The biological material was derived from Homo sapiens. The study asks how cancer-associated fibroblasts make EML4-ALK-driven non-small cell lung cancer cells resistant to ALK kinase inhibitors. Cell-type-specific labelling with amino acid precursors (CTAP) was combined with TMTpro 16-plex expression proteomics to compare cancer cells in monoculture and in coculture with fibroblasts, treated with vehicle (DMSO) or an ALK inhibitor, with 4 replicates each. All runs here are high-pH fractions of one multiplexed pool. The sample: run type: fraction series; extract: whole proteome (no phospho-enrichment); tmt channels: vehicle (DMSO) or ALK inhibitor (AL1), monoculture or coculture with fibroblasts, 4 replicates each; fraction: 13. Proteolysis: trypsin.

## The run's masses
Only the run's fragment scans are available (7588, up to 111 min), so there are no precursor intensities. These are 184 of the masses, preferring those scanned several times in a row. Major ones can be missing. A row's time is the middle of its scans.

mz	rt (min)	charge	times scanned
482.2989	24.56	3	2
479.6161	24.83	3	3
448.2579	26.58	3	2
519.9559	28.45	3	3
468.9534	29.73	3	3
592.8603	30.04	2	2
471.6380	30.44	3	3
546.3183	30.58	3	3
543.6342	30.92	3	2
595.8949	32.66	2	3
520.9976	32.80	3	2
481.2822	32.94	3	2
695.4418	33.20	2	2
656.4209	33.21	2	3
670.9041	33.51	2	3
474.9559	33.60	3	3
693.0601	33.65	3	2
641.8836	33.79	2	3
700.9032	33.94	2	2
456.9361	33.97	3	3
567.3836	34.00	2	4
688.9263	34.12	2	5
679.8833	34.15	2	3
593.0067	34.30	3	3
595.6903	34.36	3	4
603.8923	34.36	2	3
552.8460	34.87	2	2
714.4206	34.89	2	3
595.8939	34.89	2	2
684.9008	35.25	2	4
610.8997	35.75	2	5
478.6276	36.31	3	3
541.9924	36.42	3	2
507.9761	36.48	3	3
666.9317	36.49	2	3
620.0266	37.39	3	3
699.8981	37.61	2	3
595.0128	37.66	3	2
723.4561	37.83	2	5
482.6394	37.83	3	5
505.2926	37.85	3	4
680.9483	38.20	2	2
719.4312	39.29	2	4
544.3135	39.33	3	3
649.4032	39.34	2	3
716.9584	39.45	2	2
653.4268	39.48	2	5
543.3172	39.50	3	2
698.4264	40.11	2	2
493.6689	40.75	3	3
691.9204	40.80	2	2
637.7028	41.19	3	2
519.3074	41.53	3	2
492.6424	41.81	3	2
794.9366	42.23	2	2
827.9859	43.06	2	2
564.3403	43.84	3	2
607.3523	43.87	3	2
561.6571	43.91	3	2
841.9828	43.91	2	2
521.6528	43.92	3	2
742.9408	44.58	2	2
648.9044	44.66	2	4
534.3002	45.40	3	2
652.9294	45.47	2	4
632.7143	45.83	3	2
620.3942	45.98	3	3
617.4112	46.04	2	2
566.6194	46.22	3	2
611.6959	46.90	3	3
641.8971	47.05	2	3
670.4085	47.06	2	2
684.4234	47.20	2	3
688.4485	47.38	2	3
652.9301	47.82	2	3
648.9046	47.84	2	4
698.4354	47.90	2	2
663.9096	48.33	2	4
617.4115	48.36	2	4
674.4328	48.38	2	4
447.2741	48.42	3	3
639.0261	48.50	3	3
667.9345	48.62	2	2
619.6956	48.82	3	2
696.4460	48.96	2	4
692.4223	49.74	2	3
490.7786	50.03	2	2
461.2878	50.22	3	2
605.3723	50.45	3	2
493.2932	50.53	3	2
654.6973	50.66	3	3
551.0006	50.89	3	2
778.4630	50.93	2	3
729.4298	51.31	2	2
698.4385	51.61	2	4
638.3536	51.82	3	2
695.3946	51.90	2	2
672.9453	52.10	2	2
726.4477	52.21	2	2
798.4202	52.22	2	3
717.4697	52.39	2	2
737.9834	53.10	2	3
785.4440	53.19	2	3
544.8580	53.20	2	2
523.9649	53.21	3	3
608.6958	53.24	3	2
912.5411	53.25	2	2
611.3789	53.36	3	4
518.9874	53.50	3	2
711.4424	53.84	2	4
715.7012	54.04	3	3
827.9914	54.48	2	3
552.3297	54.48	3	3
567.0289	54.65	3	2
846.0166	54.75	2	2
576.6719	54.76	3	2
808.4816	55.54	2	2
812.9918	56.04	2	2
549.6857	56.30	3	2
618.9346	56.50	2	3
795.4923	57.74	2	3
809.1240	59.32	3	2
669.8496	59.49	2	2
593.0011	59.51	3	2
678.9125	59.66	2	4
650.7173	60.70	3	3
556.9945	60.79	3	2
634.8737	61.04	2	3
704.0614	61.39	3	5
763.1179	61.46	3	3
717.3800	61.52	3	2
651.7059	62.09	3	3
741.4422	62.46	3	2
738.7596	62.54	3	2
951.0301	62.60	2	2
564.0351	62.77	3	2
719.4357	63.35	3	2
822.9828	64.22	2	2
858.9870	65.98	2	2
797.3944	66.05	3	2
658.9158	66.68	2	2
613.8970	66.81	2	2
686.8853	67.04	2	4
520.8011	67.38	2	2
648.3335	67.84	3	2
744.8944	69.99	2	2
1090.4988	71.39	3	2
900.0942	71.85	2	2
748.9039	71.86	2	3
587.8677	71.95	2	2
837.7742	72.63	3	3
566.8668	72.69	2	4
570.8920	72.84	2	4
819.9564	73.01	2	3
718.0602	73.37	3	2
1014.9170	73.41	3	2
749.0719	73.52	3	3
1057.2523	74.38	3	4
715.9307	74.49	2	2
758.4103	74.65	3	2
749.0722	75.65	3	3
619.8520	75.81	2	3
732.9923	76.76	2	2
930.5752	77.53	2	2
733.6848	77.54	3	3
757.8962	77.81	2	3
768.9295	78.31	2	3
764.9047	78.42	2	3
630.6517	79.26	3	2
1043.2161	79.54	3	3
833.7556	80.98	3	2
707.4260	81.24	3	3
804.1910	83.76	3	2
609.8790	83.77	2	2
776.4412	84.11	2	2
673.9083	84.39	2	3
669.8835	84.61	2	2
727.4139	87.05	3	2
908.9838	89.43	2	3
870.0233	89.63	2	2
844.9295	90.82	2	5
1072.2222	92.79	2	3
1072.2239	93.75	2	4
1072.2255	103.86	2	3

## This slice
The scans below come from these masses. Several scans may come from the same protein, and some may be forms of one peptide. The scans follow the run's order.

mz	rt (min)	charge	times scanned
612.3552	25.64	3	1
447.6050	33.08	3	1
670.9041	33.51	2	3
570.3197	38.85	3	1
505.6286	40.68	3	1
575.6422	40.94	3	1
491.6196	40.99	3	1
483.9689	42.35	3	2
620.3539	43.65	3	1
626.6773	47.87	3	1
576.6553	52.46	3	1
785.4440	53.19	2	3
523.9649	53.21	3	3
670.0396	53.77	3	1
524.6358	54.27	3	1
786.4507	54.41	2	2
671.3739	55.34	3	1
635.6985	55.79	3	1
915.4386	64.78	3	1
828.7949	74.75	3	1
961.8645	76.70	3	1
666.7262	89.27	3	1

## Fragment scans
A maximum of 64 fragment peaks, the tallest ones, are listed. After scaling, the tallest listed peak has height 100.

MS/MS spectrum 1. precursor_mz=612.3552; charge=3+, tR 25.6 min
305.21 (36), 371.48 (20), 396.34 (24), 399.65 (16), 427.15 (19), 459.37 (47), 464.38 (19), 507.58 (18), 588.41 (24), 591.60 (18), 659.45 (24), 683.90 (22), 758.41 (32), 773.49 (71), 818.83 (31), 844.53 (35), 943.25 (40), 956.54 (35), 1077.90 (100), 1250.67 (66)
What it could be: no reliable match

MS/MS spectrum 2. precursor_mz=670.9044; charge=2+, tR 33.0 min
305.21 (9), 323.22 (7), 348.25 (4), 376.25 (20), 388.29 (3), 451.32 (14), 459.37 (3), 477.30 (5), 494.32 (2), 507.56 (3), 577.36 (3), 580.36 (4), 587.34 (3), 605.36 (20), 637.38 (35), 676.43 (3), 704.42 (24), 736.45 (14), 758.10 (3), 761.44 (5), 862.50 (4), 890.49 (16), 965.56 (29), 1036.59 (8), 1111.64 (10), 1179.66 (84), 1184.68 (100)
What it could be:
* (+304.21)-ATQVGEK(+304.21) 99%
From: Vasodilator-stimulated phosphoprotein (VASP, P50552)
Peak annotations: 637.38 = y3, 965.56 = y6, 704.42 = b4, 376.25 = b1, 605.36 = b3, 890.49 = b6, 451.32 = y1, 736.45 = y4, 305.21 = tag ion, 477.30 = b2, 761.44 = b5, 348.25 = a1, 862.50 = a6, 580.36 = y2, 587.34 = b3-H2O, 577.36 = a3, 676.43 = a4

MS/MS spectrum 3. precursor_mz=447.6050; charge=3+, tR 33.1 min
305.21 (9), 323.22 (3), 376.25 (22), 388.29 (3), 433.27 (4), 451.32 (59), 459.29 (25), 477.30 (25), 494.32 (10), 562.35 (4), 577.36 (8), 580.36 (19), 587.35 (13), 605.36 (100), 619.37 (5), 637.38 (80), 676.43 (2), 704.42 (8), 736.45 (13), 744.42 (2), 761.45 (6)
Same neutral mass as scan 2, at another charge and at about the same time. Shared peaks include that scan's b2, b3, b4, b5, y1, y2, y3 and y4.
What it could be:
* (+304.21)-ATQVGEK(+304.21) 99%
From: Vasodilator-stimulated phosphoprotein (VASP, P50552)
Peak annotations: 605.36 = b3, 637.38 = y3, 451.32 = y1, 459.29 = b2-H2O, 477.30 = b2, 376.25 = b1, 580.36 = y2, 736.45 = y4, 587.35 = b3-H2O, 305.21 = tag ion, 577.36 = a3, 704.42 = b4, 761.45 = b5, 619.37 = y3-H2O, 562.35 = y2-H2O, 744.42 = b5-NH3, 676.43 = a4

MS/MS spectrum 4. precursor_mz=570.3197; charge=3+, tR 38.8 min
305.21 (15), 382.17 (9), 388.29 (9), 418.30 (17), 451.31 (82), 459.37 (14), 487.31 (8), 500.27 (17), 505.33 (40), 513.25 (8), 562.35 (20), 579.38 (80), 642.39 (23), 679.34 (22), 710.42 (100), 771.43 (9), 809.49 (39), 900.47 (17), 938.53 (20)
What it could be:
* (+304.21)-LSHEEVMQK(+304.21) 90%
From: Required for meiotic nuclear division protein 1 homolog (RMND1, Q9NWS8)
Peak annotations: 710.42 = y3, 451.31 = y1, 579.38 = y2, 505.33 = b2, 809.49 = y4, 642.39 = b3, 938.53 = y5, 562.35 = y2-NH3, 418.30 = b1, 900.47 = b5, 500.27 = b6^2+, 305.21 = tag ion, 771.43 = b4, 487.31 = b2-H2O

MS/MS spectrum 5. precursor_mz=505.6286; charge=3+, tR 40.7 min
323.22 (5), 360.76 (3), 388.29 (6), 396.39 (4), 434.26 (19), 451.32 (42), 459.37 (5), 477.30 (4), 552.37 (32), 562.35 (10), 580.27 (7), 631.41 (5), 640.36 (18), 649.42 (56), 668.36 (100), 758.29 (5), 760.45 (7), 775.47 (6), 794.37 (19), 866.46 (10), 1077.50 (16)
What it could be:
* (+304.21)-EAYPTPTK(+304.21) 99%
From: Oxysterol-binding protein-related protein 8 (OSBPL8, Q9BZF1)
Peak annotations: 668.36 = b3, 649.42 = y3, 451.32 = y1, 552.37 = y2, 434.26 = b1, 640.36 = a3, 866.46 = b5, 631.41 = y3-H2O

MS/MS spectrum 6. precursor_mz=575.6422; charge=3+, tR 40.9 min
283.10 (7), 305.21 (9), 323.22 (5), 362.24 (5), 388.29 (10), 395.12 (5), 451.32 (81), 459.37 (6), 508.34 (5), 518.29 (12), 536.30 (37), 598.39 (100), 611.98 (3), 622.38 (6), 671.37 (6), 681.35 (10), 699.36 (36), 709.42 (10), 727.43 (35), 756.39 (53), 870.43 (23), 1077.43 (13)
What it could be:
* (+304.21)-GSSYGNQEFK(+304.21) 99%
From: 1-acyl-sn-glycerol-3-phosphate acyltransferase gamma (AGPAT3, Q9NRZ7)
Peak annotations: 598.39 = y2, 451.32 = y1, 756.39 = b5, 536.30 = b3, 699.36 = b4, 727.43 = y3, 870.43 = b6, 518.29 = b3-H2O, 681.35 = b4-H2O, 709.42 = y3-H2O, 305.21 = tag ion, 671.37 = a4, 362.24 = b1

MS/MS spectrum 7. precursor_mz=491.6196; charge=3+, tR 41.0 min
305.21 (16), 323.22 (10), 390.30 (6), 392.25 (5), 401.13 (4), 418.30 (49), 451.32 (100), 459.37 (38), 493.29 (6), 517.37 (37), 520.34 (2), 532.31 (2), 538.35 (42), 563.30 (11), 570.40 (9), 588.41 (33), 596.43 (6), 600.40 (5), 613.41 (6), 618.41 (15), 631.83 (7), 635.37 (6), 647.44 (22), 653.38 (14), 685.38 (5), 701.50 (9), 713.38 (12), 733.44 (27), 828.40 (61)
What it could be:
* (+304.21)-IVTDSDSK(+304.21) 99%
From: STE20-like serine/threonine-protein kinase (SLK, Q9H2G2)
Peak annotations: 451.32 = y1, 418.30 = b1, 538.35 = y2, 517.37 = b2, 733.44 = b4, 305.21 = tag ion, 618.41 = b3, 653.38 = y3, 635.37 = y3-H2O, 390.30 = a1, 600.40 = b3-H2O, 520.34 = y2-H2O

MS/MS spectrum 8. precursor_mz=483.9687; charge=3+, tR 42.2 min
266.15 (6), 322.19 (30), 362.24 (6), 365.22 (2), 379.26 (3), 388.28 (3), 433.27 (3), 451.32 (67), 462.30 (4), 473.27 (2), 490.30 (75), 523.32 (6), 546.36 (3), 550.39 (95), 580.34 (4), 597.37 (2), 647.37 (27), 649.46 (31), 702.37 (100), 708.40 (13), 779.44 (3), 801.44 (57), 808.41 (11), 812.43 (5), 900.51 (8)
What it could be:
* (+304.21)-GQPDVVVK(+304.21) 99%
From: Acetyl-CoA acetyltransferase, mitochondrial (ACAT1, P24752)
Peak annotations: 702.37 = b4, 550.39 = y2, 490.30 = b2, 451.32 = y1, 801.44 = b5, 649.46 = y3, 900.51 = b6, 362.24 = b1, 462.30 = a2, 473.27 = b2-NH3

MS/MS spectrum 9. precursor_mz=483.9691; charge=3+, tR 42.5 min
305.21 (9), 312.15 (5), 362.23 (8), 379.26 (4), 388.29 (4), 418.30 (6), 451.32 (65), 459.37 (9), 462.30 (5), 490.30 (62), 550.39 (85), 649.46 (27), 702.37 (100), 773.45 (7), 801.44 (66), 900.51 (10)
The same precursor as scan 8 and at about the same time. Shared peaks include scan 8's b1, b2, b4, b5, b6, y1, y2 and y3.
What it could be:
* (+304.21)-GQPDVVVK(+304.21) 99%
From: Acetyl-CoA acetyltransferase, mitochondrial (ACAT1, P24752)
Peak annotations: 702.37 = b4, 550.39 = y2, 801.44 = b5, 451.32 = y1, 490.30 = b2, 649.46 = y3, 900.51 = b6, 305.21 = tag ion, 362.23 = b1, 773.45 = a5, 462.30 = a2, 312.15 = int(PDV)

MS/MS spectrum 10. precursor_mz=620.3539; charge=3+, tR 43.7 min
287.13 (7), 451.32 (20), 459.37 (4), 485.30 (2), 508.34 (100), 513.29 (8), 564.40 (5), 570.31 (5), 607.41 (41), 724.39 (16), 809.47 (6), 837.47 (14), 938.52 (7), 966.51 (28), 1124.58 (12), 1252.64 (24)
What it could be:
* VRAWGPGLETGQVGK(+304.21) 99%
From: Filamin-C (FLNC, Q14315)
Peak annotations: 508.34 = y2, 607.41 = y3, 966.51 = b9, 1252.64 = b12, 451.32 = y1, 724.39 = b7, 837.47 = b8, 1124.58 = b11, 513.29 = b4, 938.52 = a9, 287.13 = int(TGQ), 809.47 = a8, 570.31 = b5, 485.30 = a4

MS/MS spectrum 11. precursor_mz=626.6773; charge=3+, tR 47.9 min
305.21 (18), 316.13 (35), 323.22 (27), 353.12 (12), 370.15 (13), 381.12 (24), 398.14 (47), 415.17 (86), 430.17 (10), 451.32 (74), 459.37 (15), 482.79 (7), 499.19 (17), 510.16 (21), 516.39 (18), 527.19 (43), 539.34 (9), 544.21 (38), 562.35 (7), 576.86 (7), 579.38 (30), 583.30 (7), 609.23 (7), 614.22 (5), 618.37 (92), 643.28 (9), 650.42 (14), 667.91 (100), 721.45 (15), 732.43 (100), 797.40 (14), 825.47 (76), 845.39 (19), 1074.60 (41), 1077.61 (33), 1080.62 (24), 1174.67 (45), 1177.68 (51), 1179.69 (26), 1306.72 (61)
What it could be:
* NNWEVSALSRAAQK(+304.21) 99%
From: DNA-dependent protein kinase catalytic subunit (PRKDC, P78527)
Peak annotations: 732.43 = y11^2+, 667.91 = y10^2+, 618.37 = y9^2+, 415.17 = b3, 825.47 = y12^2+, 451.32 = y1, 398.14 = b3-NH3, 527.19 = b4-NH3, 544.21 = b4, 579.38 = y2, 305.21 = tag ion, 721.45 = y4, 650.42 = y3, 430.17 = int(NWE), 643.28 = b5, 539.34 = y7^2+, 562.35 = y2-NH3, 482.79 = y6^2+

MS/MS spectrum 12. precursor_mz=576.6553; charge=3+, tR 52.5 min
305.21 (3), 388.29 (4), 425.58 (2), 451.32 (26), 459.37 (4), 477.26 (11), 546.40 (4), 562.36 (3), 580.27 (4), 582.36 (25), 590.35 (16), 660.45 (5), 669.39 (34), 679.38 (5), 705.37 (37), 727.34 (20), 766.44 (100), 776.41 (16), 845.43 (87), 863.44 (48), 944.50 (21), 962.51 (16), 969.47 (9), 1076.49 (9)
What it could be:
* (+304.21)-GDLDASVPSMK(+304.21) 99%
From: Neuroblast differentiation-associated protein AHNAK (AHNAK, Q09666)
Peak annotations: 766.44 = y4, 845.43 = b6-H2O, 863.44 = b6, 705.37 = b4, 669.39 = y3, 451.32 = y1, 582.36 = y2, 944.50 = b7-H2O, 590.35 = b3, 776.41 = b5, 962.51 = b7, 477.26 = b2, 305.21 = tag ion

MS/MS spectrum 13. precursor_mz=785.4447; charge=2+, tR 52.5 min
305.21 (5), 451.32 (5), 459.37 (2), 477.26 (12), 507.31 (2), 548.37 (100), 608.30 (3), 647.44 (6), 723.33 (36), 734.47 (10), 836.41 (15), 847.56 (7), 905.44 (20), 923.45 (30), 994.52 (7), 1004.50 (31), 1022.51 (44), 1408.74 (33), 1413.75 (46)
What it could be:
* (+304.21)-GDMDISVPK(+304.21) 99%
From: Neuroblast differentiation-associated protein AHNAK (AHNAK, Q09666)
Peak annotations: 548.37 = y2, 1022.51 = b7, 723.33 = b4, 1004.50 = b7-H2O, 923.45 = b6, 905.44 = b6-H2O, 836.41 = b5, 477.26 = b2, 734.47 = y4, 847.56 = y5, 994.52 = a7, 647.44 = y3, 305.21 = tag ion, 451.32 = y1, 608.30 = b3

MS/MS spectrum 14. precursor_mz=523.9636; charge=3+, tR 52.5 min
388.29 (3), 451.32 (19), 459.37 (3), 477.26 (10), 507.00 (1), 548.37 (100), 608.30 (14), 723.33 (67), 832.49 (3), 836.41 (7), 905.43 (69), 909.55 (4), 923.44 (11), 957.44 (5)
The same neutral mass as scan 13, in a different charge state and at about the same time. The peaks in common include that scan's b2, b3, b4, b5, b6, y1 and y2.
What it could be:
* (+304.21)-GDMDISVPK(+304.21) 99%
From: Neuroblast differentiation-associated protein AHNAK (AHNAK, Q09666)
Peak annotations: 548.37 = y2, 905.43 = b6-H2O, 723.33 = b4, 451.32 = y1, 608.30 = b3, 923.44 = b6, 477.26 = b2, 836.41 = b5

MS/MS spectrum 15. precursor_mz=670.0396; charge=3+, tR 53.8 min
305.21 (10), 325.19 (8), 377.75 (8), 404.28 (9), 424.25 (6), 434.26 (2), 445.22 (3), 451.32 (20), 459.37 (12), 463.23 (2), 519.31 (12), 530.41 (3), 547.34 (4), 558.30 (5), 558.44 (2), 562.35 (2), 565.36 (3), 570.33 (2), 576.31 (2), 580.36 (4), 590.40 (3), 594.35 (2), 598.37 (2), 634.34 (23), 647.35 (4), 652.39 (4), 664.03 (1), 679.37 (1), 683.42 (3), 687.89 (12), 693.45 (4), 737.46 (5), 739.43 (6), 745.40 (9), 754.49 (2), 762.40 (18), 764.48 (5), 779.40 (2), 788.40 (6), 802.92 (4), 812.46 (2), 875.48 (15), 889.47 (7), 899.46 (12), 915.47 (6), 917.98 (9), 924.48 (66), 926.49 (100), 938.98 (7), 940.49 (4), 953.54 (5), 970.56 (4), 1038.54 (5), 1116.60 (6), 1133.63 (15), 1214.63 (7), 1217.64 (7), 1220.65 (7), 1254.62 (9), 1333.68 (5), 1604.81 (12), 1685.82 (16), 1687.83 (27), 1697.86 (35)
What it could be:
* (+304.21)-VDDQIYSEFRK(+304.21) 99%
From: Protein PBDC1 (PBDC1, Q9BVG4)
Peak annotations: 634.34 = b3, 451.32 = y1, 762.40 = b4, 1133.63 = y6, 875.48 = b5, 687.89 = y8^2+, 1604.81 = y10, 519.31 = b2, 305.21 = tag ion, 745.40 = y9^2+, 1254.62 = b8, 404.28 = b1, 377.75 = y3^2+, 1116.60 = y6-NH3, 953.54 = y5-NH3, 1038.54 = b6, 737.46 = y3-NH3, 802.92 = y10^2+, 970.56 = y5, 590.40 = y2-NH3, 754.49 = y3, 779.40 = b10^2+, 679.37 = y8-NH3^2+, 664.03 = precursor-H2O^3+

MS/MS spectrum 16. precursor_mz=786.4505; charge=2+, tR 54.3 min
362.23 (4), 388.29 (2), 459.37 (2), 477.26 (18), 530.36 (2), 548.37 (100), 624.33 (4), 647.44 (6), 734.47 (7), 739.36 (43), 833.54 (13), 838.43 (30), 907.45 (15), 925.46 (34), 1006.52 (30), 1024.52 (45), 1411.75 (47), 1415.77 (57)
What it could be:
* (+304.21)-GDFDVSVPK(+304.21) 99%
From: Neuroblast differentiation-associated protein AHNAK (AHNAK, Q09666)
Peak annotations: 548.37 = y2, 1024.52 = b7, 739.36 = b4, 925.46 = b6, 1006.52 = b7-H2O, 838.43 = b5, 477.26 = b2, 907.45 = b6-H2O, 833.54 = y5, 734.47 = y4, 647.44 = y3, 624.33 = b3, 362.23 = b1, 530.36 = y2-H2O

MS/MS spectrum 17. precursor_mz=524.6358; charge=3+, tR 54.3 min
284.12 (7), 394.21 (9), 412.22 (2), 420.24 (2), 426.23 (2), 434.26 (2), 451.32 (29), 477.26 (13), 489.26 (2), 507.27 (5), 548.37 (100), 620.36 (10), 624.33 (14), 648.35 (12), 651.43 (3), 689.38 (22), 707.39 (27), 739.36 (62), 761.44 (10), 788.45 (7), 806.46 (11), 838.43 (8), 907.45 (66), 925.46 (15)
The same neutral mass as scan 16, at another charge and at about the same time. The peaks in common include that scan's b2, b3, b4, b5, b6 and y2.
What it could be:
* (+304.21)-GDFDVSVPK(+304.21) 99%
From: Neuroblast differentiation-associated protein AHNAK (AHNAK, Q09666)
Peak annotations: 548.37 = y2, 907.45 = b6-H2O, 739.36 = b4, 451.32 = y1, 925.46 = b6, 624.33 = b3, 477.26 = b2, 838.43 = b5

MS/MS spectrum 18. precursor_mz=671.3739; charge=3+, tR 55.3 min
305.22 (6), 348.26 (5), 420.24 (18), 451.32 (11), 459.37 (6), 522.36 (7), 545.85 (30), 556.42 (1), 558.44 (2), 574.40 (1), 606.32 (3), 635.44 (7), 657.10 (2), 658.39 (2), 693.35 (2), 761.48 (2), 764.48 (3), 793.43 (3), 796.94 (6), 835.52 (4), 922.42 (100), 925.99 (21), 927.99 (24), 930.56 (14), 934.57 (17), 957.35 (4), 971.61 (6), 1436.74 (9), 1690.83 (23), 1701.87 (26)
What it could be:
* (+304.21)-DWSNDVRAELAK(+304.21) 99%
From: DNA-dependent protein kinase catalytic subunit (PRKDC, P78527)
Peak annotations: 922.42 = b5, 545.85 = y7^2+, 420.24 = b1, 451.32 = y1, 635.44 = y3, 522.36 = y2, 305.22 = tag ion, 796.94 = y11^2+, 835.52 = y5, 764.48 = y4, 606.32 = b2, 693.35 = b3

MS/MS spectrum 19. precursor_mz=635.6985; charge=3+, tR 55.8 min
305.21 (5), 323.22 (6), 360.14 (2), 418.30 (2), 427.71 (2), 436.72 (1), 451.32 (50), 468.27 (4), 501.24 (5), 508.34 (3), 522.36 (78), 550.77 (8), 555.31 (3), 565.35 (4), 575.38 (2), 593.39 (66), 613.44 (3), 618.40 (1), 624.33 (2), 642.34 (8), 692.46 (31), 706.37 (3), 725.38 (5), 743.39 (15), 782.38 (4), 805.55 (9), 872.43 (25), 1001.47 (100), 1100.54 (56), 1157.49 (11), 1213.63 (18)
What it could be:
* (+304.21)-YSSTEEVLVAAK(+304.21) 99%
From: Integrin alpha-1 (ITGA1, P56199)
Peak annotations: 1001.47 = b6, 522.36 = y2, 593.39 = y3, 1100.54 = b7, 451.32 = y1, 692.46 = y4, 872.43 = b5, 1213.63 = b8, 743.39 = b4, 805.55 = y5, 642.34 = b3, 725.38 = b4-H2O, 305.21 = tag ion, 468.27 = b1, 555.31 = b2, 360.14 = int(TEE), 624.33 = b3-H2O, 575.38 = y3-H2O

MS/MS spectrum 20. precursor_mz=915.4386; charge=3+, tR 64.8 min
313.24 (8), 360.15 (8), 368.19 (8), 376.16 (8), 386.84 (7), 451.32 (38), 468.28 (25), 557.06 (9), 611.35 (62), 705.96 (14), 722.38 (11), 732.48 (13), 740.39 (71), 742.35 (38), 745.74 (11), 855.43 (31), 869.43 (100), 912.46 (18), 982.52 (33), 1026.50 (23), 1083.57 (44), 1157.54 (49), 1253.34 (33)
What it could be:
* (+304.21)-YGGC(+57.02)LGNMNNFETLEEC(+57.02)K(+304.21) 99%
From: Tissue factor pathway inhibitor (TFPI, P10646)
Peak annotations: 869.43 = y4, 740.39 = y3, 611.35 = y2, 1157.54 = b8, 1083.57 = y6, 451.32 = y1, 742.35 = b4, 982.52 = y5, 855.43 = b5, 468.28 = b1, 1026.50 = b7, 912.46 = b6, 722.38 = y3-H2O, 376.16 = int(NNF)

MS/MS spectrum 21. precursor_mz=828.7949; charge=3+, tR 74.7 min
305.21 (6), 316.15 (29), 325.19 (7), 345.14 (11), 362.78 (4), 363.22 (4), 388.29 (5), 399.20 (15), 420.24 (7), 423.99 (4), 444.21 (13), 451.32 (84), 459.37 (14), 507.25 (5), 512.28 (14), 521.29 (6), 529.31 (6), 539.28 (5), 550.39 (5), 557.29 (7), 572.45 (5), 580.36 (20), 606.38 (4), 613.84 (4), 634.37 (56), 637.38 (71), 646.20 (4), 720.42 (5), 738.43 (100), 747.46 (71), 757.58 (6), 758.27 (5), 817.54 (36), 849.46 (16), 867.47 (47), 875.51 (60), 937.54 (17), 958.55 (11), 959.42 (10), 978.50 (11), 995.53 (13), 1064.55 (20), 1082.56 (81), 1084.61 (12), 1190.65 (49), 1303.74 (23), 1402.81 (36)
What it could be:
* (+304.21)-DTILQTVDLVSQETGEK(+304.21) 99%
From: STE20-like serine/threonine-protein kinase (SLK, Q9H2G2)
Peak annotations: 738.43 = y4, 451.32 = y1, 1082.56 = y7, 637.38 = y3, 747.46 = b4, 875.51 = b5, 634.37 = b3, 1190.65 = b8, 867.47 = y5, 1402.81 = b10, 316.15 = int(TVD), 1303.74 = b9, 1064.55 = y7-H2O, 580.36 = y2, 849.46 = y5-H2O, 995.53 = y6, 444.21 = int(QTVD), 978.50 = y6-NH3, 958.55 = b6-H2O, 345.14 = int(SQE), 420.24 = b1, 521.29 = b2, 305.21 = tag ion, 720.42 = y4-H2O, 606.38 = a3

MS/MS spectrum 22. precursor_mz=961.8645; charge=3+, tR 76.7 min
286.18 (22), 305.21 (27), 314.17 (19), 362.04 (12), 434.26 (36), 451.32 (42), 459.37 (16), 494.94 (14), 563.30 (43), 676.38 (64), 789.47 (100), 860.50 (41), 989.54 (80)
What it could be:
* (+304.21)-EELIAELQDC(+57.02)EGLIVRSATK(+304.21) as its M+1 isotope 90%
From: D-3-phosphoglycerate dehydrogenase (PHGDH, O43175)
Peak annotations: 789.47 = b4, 989.54 = b6, 676.38 = b3, 563.30 = b2, 451.32 = y1, 860.50 = b5, 434.26 = b1, 305.21 = tag ion, 314.17 = int(IAE)

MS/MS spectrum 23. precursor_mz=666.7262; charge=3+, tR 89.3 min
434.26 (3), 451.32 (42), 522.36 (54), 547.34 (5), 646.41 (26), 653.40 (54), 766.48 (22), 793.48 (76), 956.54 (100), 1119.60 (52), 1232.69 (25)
What it could be:
* (+304.21)-ELVFYYLIMAK(+304.21) 99%
From: Alpha-2-macroglobulin (A2M, Q7SIH1, Bos taurus), a common contaminant
Peak annotations: 956.54 = b5, 793.48 = b4, 522.36 = y2, 653.40 = y3, 1119.60 = b6, 451.32 = y1, 646.41 = b3, 1232.69 = b7, 766.48 = y4, 547.34 = b2, 434.26 = b1

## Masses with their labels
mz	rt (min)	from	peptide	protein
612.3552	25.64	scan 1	unknown	-
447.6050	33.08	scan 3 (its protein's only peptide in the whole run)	(+304.21)-ATQVGEK(+304.21)	VASP (rests on one peptide)
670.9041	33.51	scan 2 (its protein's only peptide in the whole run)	(+304.21)-ATQVGEK(+304.21)	VASP (rests on one peptide)
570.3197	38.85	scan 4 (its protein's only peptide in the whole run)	(+304.21)-LSHEEVMQK(+304.21)	RMND1 (rests on one peptide)
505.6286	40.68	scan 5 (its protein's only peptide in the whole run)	(+304.21)-EAYPTPTK(+304.21)	OSBPL8 (rests on one peptide)
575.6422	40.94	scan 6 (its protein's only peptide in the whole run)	(+304.21)-GSSYGNQEFK(+304.21)	AGPAT3 (rests on one peptide)
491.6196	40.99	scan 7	(+304.21)-IVTDSDSK(+304.21)	SLK
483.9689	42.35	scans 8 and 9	(+304.21)-GQPDVVVK(+304.21)	ACAT1
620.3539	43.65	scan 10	VRAWGPGLETGQVGK(+304.21)	FLNC
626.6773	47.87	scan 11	NNWEVSALSRAAQK(+304.21)	PRKDC
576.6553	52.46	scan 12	(+304.21)-GDLDASVPSMK(+304.21)	AHNAK
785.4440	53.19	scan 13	(+304.21)-GDMDISVPK(+304.21)	AHNAK
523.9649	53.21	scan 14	(+304.21)-GDMDISVPK(+304.21)	AHNAK
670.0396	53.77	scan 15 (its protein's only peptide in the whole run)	(+304.21)-VDDQIYSEFRK(+304.21)	PBDC1 (rests on one peptide)
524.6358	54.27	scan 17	(+304.21)-GDFDVSVPK(+304.21)	AHNAK
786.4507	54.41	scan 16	(+304.21)-GDFDVSVPK(+304.21)	AHNAK
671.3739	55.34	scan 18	(+304.21)-DWSNDVRAELAK(+304.21)	PRKDC
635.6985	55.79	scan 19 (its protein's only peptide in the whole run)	(+304.21)-YSSTEEVLVAAK(+304.21)	ITGA1 (rests on one peptide)
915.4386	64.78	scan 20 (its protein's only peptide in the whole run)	(+304.21)-YGGC(+57.02)LGNMNNFETLEEC(+57.02)K(+304.21)	TFPI (rests on one peptide)
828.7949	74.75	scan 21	(+304.21)-DTILQTVDLVSQETGEK(+304.21)	SLK
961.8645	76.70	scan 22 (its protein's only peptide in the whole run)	(+304.21)-EELIAELQDC(+57.02)EGLIVRSATK(+304.21) as its M+1 isotope	PHGDH (rests on one peptide)
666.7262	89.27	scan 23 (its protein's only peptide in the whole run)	(+304.21)-ELVFYYLIMAK(+304.21)	A2M of Bos taurus, a contaminant (rests on one peptide)

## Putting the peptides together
- Scans 7 and 21: 2 peptides of STE20-like serine/threonine-protein kinase (SLK, Q9H2G2). These scans cover residues 493-509 and 812-819 of its 1235 residues.
- Scans 11 and 18: 2 peptides of DNA-dependent protein kinase catalytic subunit (PRKDC, P78527). These scans cover residues 811-824 and 3587-3598 of its 4128 residues.
- Scans 12, 13, 14, 16 and 17: 3 peptides of Neuroblast differentiation-associated protein AHNAK (AHNAK, Q09666). These scans cover residues 4535-4543, 4865-4873 and 5313-5323 of its 5890 residues.